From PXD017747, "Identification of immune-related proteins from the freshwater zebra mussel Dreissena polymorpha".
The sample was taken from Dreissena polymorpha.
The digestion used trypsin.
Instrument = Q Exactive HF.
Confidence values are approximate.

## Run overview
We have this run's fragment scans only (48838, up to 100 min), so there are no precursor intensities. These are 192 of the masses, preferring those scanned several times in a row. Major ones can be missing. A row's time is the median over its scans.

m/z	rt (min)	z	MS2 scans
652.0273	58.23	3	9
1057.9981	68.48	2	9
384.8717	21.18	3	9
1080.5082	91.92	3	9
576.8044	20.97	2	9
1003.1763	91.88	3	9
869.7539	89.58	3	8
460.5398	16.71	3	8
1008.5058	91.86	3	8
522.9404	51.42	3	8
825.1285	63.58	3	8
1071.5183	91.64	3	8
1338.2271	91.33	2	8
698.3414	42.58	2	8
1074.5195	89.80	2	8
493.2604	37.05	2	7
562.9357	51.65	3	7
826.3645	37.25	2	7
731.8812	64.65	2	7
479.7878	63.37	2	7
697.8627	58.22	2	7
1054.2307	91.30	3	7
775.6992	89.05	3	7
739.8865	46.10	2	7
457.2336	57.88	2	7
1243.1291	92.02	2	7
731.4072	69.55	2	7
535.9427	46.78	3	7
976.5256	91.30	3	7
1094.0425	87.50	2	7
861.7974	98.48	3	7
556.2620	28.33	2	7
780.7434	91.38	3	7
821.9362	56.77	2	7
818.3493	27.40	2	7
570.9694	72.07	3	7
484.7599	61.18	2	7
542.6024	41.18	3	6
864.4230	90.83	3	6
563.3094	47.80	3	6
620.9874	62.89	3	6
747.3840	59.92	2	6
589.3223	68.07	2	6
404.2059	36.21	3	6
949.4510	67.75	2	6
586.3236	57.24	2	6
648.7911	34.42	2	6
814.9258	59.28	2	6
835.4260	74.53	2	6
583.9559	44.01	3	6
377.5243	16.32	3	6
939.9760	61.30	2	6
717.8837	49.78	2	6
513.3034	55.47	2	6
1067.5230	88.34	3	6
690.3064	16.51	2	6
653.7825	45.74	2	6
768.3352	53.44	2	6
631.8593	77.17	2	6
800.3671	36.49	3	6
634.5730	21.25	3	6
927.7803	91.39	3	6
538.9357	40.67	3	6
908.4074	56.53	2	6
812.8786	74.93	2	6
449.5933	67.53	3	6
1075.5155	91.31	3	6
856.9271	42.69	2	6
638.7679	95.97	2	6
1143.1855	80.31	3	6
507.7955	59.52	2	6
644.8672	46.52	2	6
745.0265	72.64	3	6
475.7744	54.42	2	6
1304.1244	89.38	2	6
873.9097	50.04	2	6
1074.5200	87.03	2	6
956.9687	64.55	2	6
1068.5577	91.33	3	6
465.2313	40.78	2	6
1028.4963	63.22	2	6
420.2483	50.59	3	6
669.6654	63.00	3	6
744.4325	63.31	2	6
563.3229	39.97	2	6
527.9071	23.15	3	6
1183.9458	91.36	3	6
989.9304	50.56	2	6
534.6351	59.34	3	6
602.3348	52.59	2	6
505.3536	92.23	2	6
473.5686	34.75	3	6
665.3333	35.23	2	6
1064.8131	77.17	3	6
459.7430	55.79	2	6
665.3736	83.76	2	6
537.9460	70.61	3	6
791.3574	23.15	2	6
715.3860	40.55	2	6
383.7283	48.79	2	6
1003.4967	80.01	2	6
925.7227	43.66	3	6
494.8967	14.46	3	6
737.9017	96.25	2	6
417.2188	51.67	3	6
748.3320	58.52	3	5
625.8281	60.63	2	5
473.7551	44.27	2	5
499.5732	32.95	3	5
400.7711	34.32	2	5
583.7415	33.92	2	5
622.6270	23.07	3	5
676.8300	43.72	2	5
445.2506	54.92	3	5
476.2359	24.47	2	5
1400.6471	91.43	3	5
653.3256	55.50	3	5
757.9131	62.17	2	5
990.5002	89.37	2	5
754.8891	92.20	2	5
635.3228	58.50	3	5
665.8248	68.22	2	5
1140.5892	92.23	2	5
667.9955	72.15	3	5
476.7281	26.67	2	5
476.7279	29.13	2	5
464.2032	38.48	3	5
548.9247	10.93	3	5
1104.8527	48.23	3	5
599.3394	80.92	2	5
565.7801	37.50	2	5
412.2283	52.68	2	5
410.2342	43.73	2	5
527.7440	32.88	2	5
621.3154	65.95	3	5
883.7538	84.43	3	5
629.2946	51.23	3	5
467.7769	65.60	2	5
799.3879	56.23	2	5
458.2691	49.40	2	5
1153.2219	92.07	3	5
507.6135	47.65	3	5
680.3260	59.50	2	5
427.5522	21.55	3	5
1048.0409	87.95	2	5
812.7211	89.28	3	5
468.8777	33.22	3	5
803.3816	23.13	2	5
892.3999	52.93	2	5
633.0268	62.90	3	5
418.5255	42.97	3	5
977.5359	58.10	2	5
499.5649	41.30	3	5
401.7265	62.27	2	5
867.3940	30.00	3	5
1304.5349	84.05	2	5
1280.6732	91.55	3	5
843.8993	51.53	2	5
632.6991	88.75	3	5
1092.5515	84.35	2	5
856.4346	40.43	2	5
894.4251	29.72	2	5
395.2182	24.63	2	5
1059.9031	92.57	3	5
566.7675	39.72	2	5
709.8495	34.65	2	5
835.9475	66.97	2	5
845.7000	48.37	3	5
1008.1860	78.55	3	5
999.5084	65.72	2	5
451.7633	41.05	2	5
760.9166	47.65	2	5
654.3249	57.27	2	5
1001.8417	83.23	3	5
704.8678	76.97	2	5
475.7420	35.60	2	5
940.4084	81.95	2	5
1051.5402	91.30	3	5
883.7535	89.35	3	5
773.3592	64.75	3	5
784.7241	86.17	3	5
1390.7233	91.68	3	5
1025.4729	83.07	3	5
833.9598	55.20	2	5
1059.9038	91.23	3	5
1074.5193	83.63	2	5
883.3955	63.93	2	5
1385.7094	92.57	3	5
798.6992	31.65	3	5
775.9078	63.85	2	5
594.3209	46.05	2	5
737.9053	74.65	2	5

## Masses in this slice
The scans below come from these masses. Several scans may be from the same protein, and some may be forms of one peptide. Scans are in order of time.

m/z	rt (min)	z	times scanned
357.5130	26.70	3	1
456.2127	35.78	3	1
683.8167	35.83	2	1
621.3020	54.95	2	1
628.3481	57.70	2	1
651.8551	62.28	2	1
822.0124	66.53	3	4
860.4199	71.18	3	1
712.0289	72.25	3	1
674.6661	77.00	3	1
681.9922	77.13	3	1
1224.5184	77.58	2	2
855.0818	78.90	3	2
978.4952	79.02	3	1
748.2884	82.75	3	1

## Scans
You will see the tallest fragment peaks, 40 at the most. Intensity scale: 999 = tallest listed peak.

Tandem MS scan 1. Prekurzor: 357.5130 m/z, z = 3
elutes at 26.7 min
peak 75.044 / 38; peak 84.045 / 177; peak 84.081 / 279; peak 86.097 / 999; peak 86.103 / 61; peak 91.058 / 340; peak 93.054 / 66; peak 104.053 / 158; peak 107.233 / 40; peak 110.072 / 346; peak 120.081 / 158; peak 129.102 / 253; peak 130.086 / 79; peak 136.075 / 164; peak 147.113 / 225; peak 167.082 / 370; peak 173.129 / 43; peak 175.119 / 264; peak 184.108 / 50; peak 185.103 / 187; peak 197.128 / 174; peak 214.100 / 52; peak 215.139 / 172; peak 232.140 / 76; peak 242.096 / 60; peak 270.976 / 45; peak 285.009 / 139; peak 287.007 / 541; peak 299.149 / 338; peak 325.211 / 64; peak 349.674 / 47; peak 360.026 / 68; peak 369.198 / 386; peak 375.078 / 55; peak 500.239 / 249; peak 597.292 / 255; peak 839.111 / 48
Assignment: QMLTPMHGR [99%]
Ions assigned:
175.119: y1
232.140: y2
369.198: y3
185.103: y3++
500.239: y4
597.292: y5
299.149: y5++
349.674: y6++
242.096: b2-H2O
197.128: internal LT-H2O
215.139: internal LT
84.045: imm(Q-NH3)
86.097: imm(L/I)
104.053: imm(M)
110.072: imm(H)

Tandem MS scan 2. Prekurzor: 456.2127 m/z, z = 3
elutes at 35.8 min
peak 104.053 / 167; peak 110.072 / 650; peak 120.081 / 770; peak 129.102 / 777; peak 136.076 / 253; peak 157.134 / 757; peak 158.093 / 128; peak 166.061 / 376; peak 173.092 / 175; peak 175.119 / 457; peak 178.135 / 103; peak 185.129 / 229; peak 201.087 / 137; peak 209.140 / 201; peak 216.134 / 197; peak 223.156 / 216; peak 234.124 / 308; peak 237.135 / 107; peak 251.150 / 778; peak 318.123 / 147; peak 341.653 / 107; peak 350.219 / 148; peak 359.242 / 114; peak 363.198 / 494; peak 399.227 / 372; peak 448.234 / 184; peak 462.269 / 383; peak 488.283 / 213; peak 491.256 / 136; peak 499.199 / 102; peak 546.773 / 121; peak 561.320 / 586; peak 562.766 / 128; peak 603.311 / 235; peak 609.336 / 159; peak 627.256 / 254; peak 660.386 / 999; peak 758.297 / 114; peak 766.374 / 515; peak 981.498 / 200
Assignment: TMHEQMFVTSR [99%]
Ions assigned:
175.119: y1
363.198: y3
462.269: y4
609.336: y5
499.199: b4
627.256: b5
758.297: b6
158.093: y1-NH3
104.053: imm(M)
110.072: imm(H)
120.081: imm(F)

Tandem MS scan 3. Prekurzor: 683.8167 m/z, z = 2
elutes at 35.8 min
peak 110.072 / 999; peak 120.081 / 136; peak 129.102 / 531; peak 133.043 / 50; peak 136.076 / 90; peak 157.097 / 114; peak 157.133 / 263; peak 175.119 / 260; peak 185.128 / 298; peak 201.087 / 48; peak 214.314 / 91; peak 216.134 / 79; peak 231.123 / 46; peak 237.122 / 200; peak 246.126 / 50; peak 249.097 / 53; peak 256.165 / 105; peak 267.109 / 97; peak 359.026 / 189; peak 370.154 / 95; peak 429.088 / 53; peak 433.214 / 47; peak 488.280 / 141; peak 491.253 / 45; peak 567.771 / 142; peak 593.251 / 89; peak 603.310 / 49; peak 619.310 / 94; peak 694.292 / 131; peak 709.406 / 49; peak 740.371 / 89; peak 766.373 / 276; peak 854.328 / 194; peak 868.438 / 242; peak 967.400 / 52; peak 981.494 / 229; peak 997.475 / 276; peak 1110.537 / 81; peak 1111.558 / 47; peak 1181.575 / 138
Assignment: TMHEQMFVTSR [99%]
Ions assigned:
175.119: y1
740.371: y6
868.438: y7
997.475: y8
567.771: y9++
370.154: b3
110.072: imm(H)
120.081: imm(F)

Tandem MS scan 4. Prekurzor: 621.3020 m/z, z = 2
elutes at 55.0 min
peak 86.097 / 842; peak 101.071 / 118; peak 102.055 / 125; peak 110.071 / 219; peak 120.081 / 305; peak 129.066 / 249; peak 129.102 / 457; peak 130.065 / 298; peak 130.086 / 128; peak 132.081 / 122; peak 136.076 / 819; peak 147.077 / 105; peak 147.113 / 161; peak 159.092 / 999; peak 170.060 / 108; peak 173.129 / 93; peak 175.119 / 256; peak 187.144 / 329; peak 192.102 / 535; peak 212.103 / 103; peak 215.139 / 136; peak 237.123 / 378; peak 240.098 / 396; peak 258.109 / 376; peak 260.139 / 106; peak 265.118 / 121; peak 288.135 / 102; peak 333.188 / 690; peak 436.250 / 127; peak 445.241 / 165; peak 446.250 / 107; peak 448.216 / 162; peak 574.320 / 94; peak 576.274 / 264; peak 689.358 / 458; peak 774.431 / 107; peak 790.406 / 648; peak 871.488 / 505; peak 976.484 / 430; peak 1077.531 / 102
Assignment: YTWTLQDGTR as its M+1 isotope [99%]
Ions assigned:
175.119: y1
333.188: y3
448.216: y4
576.274: y5
689.358: y6
790.406: y7
976.484: y8
1077.531: y9
265.118: b2
237.123: a2
187.144: internal TL-CO
215.139: internal TL
260.139: internal TW-CO
288.135: internal TW
86.097: imm(L/I)
101.071: imm(Q)
136.076: imm(Y)
159.092: imm(W)

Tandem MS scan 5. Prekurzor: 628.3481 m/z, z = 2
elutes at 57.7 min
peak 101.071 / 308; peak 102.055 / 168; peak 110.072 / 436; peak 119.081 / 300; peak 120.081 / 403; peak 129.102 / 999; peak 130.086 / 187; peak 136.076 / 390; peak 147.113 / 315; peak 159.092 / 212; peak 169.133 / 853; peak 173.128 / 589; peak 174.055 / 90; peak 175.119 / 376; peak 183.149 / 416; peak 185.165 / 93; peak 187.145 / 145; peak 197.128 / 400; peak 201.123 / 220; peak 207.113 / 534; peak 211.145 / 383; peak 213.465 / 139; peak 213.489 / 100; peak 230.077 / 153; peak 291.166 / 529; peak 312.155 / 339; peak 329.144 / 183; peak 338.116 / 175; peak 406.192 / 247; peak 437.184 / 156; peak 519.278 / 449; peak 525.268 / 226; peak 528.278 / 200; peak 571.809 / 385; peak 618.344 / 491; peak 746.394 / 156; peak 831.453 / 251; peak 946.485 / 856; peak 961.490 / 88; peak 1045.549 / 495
Assignment: LPVDNVVLDGSK [99%]
Ions assigned:
147.113: y1
291.166: y3
406.192: y4
519.278: y5
618.344: y6
831.453: y8
946.485: y9
1045.549: y10
571.809: y11++
211.145: b2
129.102: y1-H2O
130.086: y1-NH3
183.149: a2
312.155: internal PVD
329.144: internal VDN
525.268: internal PVDNV

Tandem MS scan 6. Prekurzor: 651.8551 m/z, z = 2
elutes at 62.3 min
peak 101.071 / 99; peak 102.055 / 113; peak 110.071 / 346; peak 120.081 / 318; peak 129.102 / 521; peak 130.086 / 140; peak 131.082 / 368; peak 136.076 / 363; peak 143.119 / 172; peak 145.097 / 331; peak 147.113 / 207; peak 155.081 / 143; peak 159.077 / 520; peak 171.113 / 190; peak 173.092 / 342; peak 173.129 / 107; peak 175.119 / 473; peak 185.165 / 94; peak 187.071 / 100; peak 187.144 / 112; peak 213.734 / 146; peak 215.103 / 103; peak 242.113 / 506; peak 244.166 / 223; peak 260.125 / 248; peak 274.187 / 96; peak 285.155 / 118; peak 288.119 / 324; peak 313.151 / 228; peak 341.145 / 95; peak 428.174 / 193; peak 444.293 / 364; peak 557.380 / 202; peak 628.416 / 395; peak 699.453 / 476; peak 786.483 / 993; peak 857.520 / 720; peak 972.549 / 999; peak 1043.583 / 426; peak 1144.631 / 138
Assignment: SATADASAALGLVR [99%]
Ions assigned:
175.119: y1
274.187: y2
444.293: y4
557.380: y5
628.416: y6
699.453: y7
786.483: y8
857.520: y9
972.549: y10
1043.583: y11
1144.631: y12
159.077: b2
260.125: b3
242.113: b3-H2O
313.151: b4-H2O
428.174: b5-H2O
131.082: a2
143.119: internal LG-CO
145.097: internal AT-CO
155.081: internal AT-H2O
171.113: internal LG
173.092: internal AT
187.071: internal AD
288.119: internal TAD

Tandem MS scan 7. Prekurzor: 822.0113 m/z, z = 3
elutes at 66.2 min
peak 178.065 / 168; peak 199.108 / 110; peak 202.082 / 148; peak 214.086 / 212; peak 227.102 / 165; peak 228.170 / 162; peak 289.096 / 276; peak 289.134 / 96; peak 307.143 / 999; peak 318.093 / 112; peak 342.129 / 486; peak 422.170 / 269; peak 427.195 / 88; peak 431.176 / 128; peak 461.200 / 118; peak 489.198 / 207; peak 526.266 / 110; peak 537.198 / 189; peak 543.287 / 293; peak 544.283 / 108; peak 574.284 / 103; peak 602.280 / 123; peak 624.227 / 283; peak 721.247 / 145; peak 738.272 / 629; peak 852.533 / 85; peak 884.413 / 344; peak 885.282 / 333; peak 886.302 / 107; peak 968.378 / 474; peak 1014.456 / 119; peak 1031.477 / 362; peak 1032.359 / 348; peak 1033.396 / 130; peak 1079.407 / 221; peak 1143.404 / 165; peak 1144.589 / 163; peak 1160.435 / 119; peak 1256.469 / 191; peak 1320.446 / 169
Assignment: VKNSNPEDFLC(cam)QFM(ox)NSDDC(cam)K [99%]
Ions assigned:
307.143: y2
422.170: y3
537.198: y4
624.227: y5
738.272: y6
1160.435: y9
228.170: b2
543.287: b5
884.413: b8
1031.477: b9
289.134: y2-H2O
721.247: y6-NH3
968.378: y8-CH4SO
1143.404: y9-NH3
1256.469: y10-CH4SO
526.266: b5-NH3
1014.456: b9-NH3
199.108: internal PE-CO
202.082: internal NS
227.102: internal PE
289.096: internal C(cam)Q
318.093: internal SDD
342.129: internal PED
489.198: internal PEDF
602.280: internal PEDFL

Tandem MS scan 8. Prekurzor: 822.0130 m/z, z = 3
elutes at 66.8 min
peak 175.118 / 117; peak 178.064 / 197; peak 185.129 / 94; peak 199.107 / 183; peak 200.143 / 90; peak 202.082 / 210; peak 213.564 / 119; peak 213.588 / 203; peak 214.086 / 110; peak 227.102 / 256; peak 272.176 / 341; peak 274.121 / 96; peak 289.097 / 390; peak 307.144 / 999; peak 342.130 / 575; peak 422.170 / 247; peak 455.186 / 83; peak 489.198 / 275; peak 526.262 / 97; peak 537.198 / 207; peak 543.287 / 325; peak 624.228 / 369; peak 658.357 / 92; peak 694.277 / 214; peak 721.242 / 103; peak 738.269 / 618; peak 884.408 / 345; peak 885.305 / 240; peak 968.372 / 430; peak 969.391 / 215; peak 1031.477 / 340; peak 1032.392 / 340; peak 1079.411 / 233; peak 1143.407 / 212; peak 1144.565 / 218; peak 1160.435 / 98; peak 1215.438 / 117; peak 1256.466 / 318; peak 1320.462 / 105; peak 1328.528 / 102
The same precursor as scan 7. The peaks in common include that scan's b8, b9, y2, y3, y4, y5, y6 and y9.
Assignment: VKNSNPEDFLC(cam)QFM(ox)NSDDC(cam)K [99%]
Ions assigned:
307.144: y2
422.170: y3
537.198: y4
624.228: y5
738.269: y6
885.305: y7
1160.435: y9
1320.462: y10
543.287: b5
884.408: b8
1031.477: b9
1144.565: b10
721.242: y6-NH3
968.372: y8-CH4SO
1143.407: y9-NH3
1256.466: y10-CH4SO
526.262: b5-NH3
199.107: internal PE-CO
202.082: internal NS
227.102: internal PE
274.121: internal LC(cam)
289.097: internal C(cam)Q
342.130: internal PED
489.198: internal PEDF

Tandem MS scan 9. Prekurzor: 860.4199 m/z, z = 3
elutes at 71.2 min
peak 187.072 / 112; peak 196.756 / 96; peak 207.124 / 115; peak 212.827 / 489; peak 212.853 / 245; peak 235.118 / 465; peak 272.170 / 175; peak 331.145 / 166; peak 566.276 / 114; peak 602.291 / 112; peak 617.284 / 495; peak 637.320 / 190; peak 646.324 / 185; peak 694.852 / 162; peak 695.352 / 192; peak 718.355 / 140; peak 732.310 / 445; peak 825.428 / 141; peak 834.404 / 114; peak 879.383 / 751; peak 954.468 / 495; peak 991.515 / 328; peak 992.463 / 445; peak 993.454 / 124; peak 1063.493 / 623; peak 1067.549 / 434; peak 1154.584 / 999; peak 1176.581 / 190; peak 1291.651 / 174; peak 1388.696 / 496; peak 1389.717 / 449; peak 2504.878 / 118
Assignment: GEANGKM(ox)VVTGAAAEIALFDAC(cam)NPR as its M+1 isotope [90%]
Ions assigned:
272.170: y2
617.284: y5
732.310: y6
879.383: y7
992.463: y8
1063.493: y9
1176.581: y10
187.072: b2
566.276: b12++
637.320: b14++
1067.549: b12-CH4SO

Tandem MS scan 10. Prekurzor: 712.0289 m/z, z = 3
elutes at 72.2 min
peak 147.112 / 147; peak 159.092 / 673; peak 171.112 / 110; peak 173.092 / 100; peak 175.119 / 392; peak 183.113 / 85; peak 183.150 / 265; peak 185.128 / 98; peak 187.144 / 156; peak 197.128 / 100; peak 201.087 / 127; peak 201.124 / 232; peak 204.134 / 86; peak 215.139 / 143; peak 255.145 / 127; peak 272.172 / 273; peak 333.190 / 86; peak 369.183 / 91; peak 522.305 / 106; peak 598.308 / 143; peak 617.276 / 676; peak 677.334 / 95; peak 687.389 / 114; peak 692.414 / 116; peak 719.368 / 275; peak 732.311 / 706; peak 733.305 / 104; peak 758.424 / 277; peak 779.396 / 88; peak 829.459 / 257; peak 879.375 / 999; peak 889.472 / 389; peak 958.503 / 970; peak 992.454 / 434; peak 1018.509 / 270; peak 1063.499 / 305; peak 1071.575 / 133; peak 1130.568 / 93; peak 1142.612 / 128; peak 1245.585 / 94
Assignment: KMVVTGAAAEIALFDAC(cam)NPR [99%]
Ions assigned:
175.119: y1
272.172: y2
617.276: y5
732.311: y6
879.375: y7
992.454: y8
1063.499: y9
687.389: b7
758.424: b8
829.459: b9
958.503: b10
1071.575: b11
1142.612: b12
255.145: y2-NH3
369.183: y3-NH3
173.092: internal AE-CO
183.113: internal VT-H2O
185.128: internal IA
201.087: internal AE
201.124: internal VT

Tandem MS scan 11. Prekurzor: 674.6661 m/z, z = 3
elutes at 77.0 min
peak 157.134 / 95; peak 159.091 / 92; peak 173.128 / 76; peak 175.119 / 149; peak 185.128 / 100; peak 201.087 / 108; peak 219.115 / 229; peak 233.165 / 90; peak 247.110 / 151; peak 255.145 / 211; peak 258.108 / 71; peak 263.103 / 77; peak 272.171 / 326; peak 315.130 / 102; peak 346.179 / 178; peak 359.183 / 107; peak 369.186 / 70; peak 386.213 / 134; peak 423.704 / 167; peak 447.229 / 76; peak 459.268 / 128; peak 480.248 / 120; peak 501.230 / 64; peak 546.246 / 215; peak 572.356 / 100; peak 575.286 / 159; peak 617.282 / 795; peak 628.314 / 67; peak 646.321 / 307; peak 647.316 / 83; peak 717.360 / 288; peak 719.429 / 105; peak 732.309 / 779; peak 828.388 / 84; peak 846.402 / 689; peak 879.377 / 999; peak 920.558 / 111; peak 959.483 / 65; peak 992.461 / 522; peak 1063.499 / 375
Against scan 10, this peptide measures about 112.09 Da lighter. Recurring here: scan 10's y1, y2, y5, y6, y7, y8 and y9. Shifted by that mass: that scan's b8 to 646.321 (b7 here), b9 to 717.360 (b8 here), b10 to 846.402 (b9 here), b11 to 959.483 (b10 here).
Assignment: M(ox)VVTGAAAEIALFDAC(cam)NPR [99%]
Ions assigned:
175.119: y1
272.171: y2
386.213: y3
546.246: y4
617.282: y5
732.309: y6
879.377: y7
992.461: y8
1063.499: y9
247.110: b2
346.179: b3
447.229: b4
575.286: b6
646.321: b7
717.360: b8
846.402: b9
959.483: b10
255.145: y2-NH3
369.186: y3-NH3
628.314: b7-H2O
828.388: b9-H2O
219.115: a2
157.134: internal IA-CO
185.128: internal IA
201.087: internal AE
263.103: internal FD

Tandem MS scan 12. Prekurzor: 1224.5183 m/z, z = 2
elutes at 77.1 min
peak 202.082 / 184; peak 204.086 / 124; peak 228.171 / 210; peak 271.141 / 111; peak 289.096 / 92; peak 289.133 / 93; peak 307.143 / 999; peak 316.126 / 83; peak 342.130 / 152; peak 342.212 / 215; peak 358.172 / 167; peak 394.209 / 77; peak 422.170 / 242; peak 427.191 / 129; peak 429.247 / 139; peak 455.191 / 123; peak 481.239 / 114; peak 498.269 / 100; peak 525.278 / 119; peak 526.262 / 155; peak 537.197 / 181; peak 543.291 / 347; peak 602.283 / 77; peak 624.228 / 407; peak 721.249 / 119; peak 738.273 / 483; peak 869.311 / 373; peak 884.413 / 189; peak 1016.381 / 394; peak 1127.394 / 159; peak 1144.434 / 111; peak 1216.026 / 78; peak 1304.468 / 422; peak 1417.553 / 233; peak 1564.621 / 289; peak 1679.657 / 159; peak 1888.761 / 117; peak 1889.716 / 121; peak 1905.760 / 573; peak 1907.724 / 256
Against scan 7, this peptide measures about 15.99 Da lighter. The peaks in common include scan 7's b2, b5, b8, y2, y3, y4, y5 and y6. Shifted by that mass: that scan's y9 to 1144.434.
Assignment: VKNSNPEDFLC(cam)QFMNSDDC(cam)K [99%]
Ions assigned:
307.143: y2
422.170: y3
537.197: y4
624.228: y5
738.273: y6
869.311: y7
1016.381: y8
1144.434: y9
1304.468: y10
1417.553: y11
1564.621: y12
1679.657: y13
1905.760: y15
228.171: b2
342.212: b3
429.247: b4
543.291: b5
884.413: b8
289.133: y2-H2O
721.249: y6-NH3
525.278: b5-H2O
526.262: b5-NH3
202.082: internal NS
289.096: internal C(cam)Q
316.126: internal NSN
342.130: internal PED
602.283: internal PEDFL

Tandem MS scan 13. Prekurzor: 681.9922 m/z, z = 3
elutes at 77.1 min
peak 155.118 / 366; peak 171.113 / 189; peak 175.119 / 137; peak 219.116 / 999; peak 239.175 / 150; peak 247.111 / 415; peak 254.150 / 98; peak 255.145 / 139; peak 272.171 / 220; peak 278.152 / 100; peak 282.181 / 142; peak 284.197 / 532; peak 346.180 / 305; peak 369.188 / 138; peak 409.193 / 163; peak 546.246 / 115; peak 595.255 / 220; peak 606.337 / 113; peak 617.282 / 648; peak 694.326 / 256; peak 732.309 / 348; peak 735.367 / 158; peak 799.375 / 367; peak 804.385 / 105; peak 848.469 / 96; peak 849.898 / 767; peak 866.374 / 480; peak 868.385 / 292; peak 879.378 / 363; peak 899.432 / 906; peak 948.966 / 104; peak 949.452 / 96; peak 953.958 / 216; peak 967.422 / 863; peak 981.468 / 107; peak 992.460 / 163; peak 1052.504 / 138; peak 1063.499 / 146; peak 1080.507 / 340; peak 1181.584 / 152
Relative to scan 11, this peptide measures about 21.98 Da heavier. The peaks in common include that scan's y1, y2, y4, y5, y6, y7, y8 and y9. Moved by the same mass: scan 11's b9 to 868.385, b10 to 981.468.
Assignment: M(ox)VVTGAAAEIALFDAC(cam)NPR with a sodium ion in place of a proton (+21.982 Da); the site is not settled [90%]
Ions assigned:
175.119: y1
272.171: y2
546.246: y4
617.282: y5
732.309: y6
879.378: y7
992.460: y8
1063.499: y9
799.375: y15++
849.898: y16++
899.432: y17++
948.966: y18++
247.111: b2
346.180: b3
868.385: b9
981.468: b10
1052.504: b11
255.145: y2-NH3
369.188: y3-NH3
282.181: b3-CH4SO
804.385: b9-CH4SO
219.116: a2

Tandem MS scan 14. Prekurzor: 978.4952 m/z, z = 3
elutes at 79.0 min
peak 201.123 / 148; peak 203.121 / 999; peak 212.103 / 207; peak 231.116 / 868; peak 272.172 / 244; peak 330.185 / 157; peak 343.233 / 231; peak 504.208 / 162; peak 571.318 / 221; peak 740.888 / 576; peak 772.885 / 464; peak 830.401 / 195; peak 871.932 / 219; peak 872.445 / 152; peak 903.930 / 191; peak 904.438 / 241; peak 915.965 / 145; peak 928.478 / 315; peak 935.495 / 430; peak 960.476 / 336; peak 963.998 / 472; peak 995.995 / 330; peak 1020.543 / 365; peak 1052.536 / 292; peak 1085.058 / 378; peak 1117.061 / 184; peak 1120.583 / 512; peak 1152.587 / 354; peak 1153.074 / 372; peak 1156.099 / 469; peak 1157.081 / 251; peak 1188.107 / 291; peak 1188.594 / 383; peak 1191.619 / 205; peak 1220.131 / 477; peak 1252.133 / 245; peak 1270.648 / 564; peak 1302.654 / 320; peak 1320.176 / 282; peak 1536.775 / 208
Assignment: MVVTGAAAEIALFDAC(cam)NPREM(ox)TIAIPR [90%]
Ions assigned:
272.172: y2
772.885: y13++
903.930: y15++
960.476: y16++
995.995: y17++
1052.536: y18++
1117.061: y19++
1152.587: y20++
1188.107: y21++
1252.133: y23++
1302.654: y24++
231.116: b2
330.185: b3
830.401: b9
928.478: y8-H2O
740.888: y13-CH4SO++
871.932: y15-CH4SO++
963.998: y17-CH4SO++
1020.543: y18-CH4SO++
1085.058: y19-CH4SO++
1120.583: y20-CH4SO++
1156.099: y21-CH4SO++
1220.131: y23-CH4SO++
1270.648: y24-CH4SO++
203.121: a2
201.123: internal VT
904.438: y15++ M+1
Likely also present: NPYEIEFFPNM(ox)PDNFKPGFGAYPVK (3+), giving b2 212.103, y3 343.233, b4 504.208, y9 935.495, y14 1536.775

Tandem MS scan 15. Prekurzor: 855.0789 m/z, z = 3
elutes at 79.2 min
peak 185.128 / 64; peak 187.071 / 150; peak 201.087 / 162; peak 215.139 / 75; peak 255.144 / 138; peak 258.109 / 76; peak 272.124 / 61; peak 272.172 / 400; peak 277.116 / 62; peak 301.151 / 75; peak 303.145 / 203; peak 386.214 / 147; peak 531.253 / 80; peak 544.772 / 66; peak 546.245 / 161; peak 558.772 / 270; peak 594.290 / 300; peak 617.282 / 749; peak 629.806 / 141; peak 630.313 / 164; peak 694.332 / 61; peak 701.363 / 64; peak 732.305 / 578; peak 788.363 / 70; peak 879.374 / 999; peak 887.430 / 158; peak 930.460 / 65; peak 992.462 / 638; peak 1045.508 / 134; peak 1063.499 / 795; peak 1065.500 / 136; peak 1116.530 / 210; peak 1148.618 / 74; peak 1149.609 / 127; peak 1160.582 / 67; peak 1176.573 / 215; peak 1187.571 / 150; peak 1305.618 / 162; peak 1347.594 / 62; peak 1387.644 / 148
Relative to scan 10, this peptide measures about 429.15 Da heavier. The peaks in common include that scan's y2, y5, y6, y7, y8 and y9. Shifted by that mass: scan 10's b7 to 1116.530 (b12 here), b8 to 1187.571 (b13 here), b10 to 1387.644 (b15 here).
Assignment: GEAN(deam)GKMVVTGAAAEIALFDAC(cam)NPR [90%]
Ions assigned:
272.172: y2
386.214: y3
546.245: y4
617.282: y5
732.305: y6
879.374: y7
992.462: y8
1063.499: y9
1176.573: y10
1305.618: y11
187.071: b2
258.109: b3
788.363: b8
887.430: b9
1045.508: b11
1116.530: b12
558.772: b12++
1187.571: b13
594.290: b13++
629.806: b14++
1387.644: b15
694.332: b15++
255.144: y2-NH3
185.128: internal IA
201.087: internal EA
272.124: internal AAE
301.151: internal N(deam)GK
630.313: b14++ M+1

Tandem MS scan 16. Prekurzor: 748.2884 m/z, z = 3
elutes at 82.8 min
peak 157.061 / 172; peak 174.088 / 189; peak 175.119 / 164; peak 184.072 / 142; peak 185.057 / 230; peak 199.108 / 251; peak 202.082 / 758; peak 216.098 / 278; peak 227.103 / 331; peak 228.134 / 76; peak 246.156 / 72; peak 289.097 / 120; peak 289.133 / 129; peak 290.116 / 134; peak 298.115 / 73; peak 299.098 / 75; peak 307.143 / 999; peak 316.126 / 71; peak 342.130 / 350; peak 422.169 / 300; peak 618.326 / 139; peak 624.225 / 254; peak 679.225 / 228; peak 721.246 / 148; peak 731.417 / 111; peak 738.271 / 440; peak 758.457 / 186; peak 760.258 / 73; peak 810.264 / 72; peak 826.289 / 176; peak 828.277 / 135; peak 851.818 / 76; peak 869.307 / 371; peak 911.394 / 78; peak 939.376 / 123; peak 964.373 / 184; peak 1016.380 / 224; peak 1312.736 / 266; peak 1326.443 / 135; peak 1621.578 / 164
Compared with scan 12, this peptide measures about 205.18 Da lighter. Shared peaks include scan 12's y2, y3, y5, y6, y7 and y8. Moved by the same mass: scan 12's b8 to 679.225 (b6 here).
Assignment: NSNPEDFLC(cam)QFMNSDDC(cam)K, carrying a sodium ion in place of a proton (+21.982 Da) at an undetermined site [90%]
Ions assigned:
307.143: y2
422.169: y3
624.225: y5
738.271: y6
869.307: y7
1016.380: y8
964.373: y15++
202.082: b2
316.126: b3
679.225: b6
826.289: b7
939.376: b8
289.133: y2-H2O
290.116: y2-NH3
721.246: y6-NH3
184.072: b2-H2O
185.057: b2-NH3
298.115: b3-H2O
299.098: b3-NH3
174.088: a2
289.097: internal C(cam)Q

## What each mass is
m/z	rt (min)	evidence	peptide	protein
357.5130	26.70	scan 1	QMLTPMHGR	Uncharacterized protein (A0A9D4I679)
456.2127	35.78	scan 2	TMHEQMFVTSR	Uncharacterized protein (A0A9D4I679)
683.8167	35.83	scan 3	TMHEQMFVTSR	Uncharacterized protein (A0A9D4I679)
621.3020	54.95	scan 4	YTWTLQDGTR as its M+1 isotope	Uncharacterized protein (A0A9D4I679)
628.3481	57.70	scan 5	LPVDNVVLDGSK	Uncharacterized protein (A0A9D4I679)
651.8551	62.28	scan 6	SATADASAALGLVR	Uncharacterized protein (A0A9D4I679)
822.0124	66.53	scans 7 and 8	VKNSNPEDFLC(cam)QFM(ox)NSDDC(cam)K	Platelet-derived growth factor (PDGF) family profile domain-containing protein (A0A9D4QTC7)
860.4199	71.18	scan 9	GEANGKM(ox)VVTGAAAEIALFDAC(cam)NPR as its M+1 isotope	Platelet-derived growth factor (PDGF) family profile domain-containing protein (A0A9D4QTC7)
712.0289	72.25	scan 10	KMVVTGAAAEIALFDAC(cam)NPR	Platelet-derived growth factor (PDGF) family profile domain-containing protein (A0A9D4QTC7)
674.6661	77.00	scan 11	M(ox)VVTGAAAEIALFDAC(cam)NPR	Platelet-derived growth factor (PDGF) family profile domain-containing protein (A0A9D4QTC7)
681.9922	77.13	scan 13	M(ox)VVTGAAAEIALFDAC(cam)NPR, carrying a sodium ion in place of a proton (+21.982 Da) at an undetermined site	Platelet-derived growth factor (PDGF) family profile domain-containing protein (A0A9D4QTC7)
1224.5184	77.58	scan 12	VKNSNPEDFLC(cam)QFMNSDDC(cam)K	Platelet-derived growth factor (PDGF) family profile domain-containing protein (A0A9D4QTC7)
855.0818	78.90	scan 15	GEAN(deam)GKMVVTGAAAEIALFDAC(cam)NPR	Platelet-derived growth factor (PDGF) family profile domain-containing protein (A0A9D4QTC7)
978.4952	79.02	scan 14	MVVTGAAAEIALFDAC(cam)NPREM(ox)TIAIPR	Platelet-derived growth factor (PDGF) family profile domain-containing protein (A0A9D4QTC7)
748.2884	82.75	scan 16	NSNPEDFLC(cam)QFMNSDDC(cam)K with a sodium ion in place of a proton (+21.982 Da); the site is not settled	Platelet-derived growth factor (PDGF) family profile domain-containing protein (A0A9D4QTC7)

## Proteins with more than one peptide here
- Scans 1, 2, 3, 4, 5 and 6: 5 peptides of Uncharacterized protein (DPMN_184266, A0A9D4I679). These scans cover residues 360-382, 1134-1144, 1476-1485 and 2889-2900 of its 3539 residues.
- Scans 7, 8, 9, 10, 11, 12, 13, 14, 15 and 16: 6 peptides of Platelet-derived growth factor (PDGF) family profile domain-containing protein (DPMN_116218, A0A9D4QTC7). These scans cover residues 31-50 and 60-92 of its 363 residues.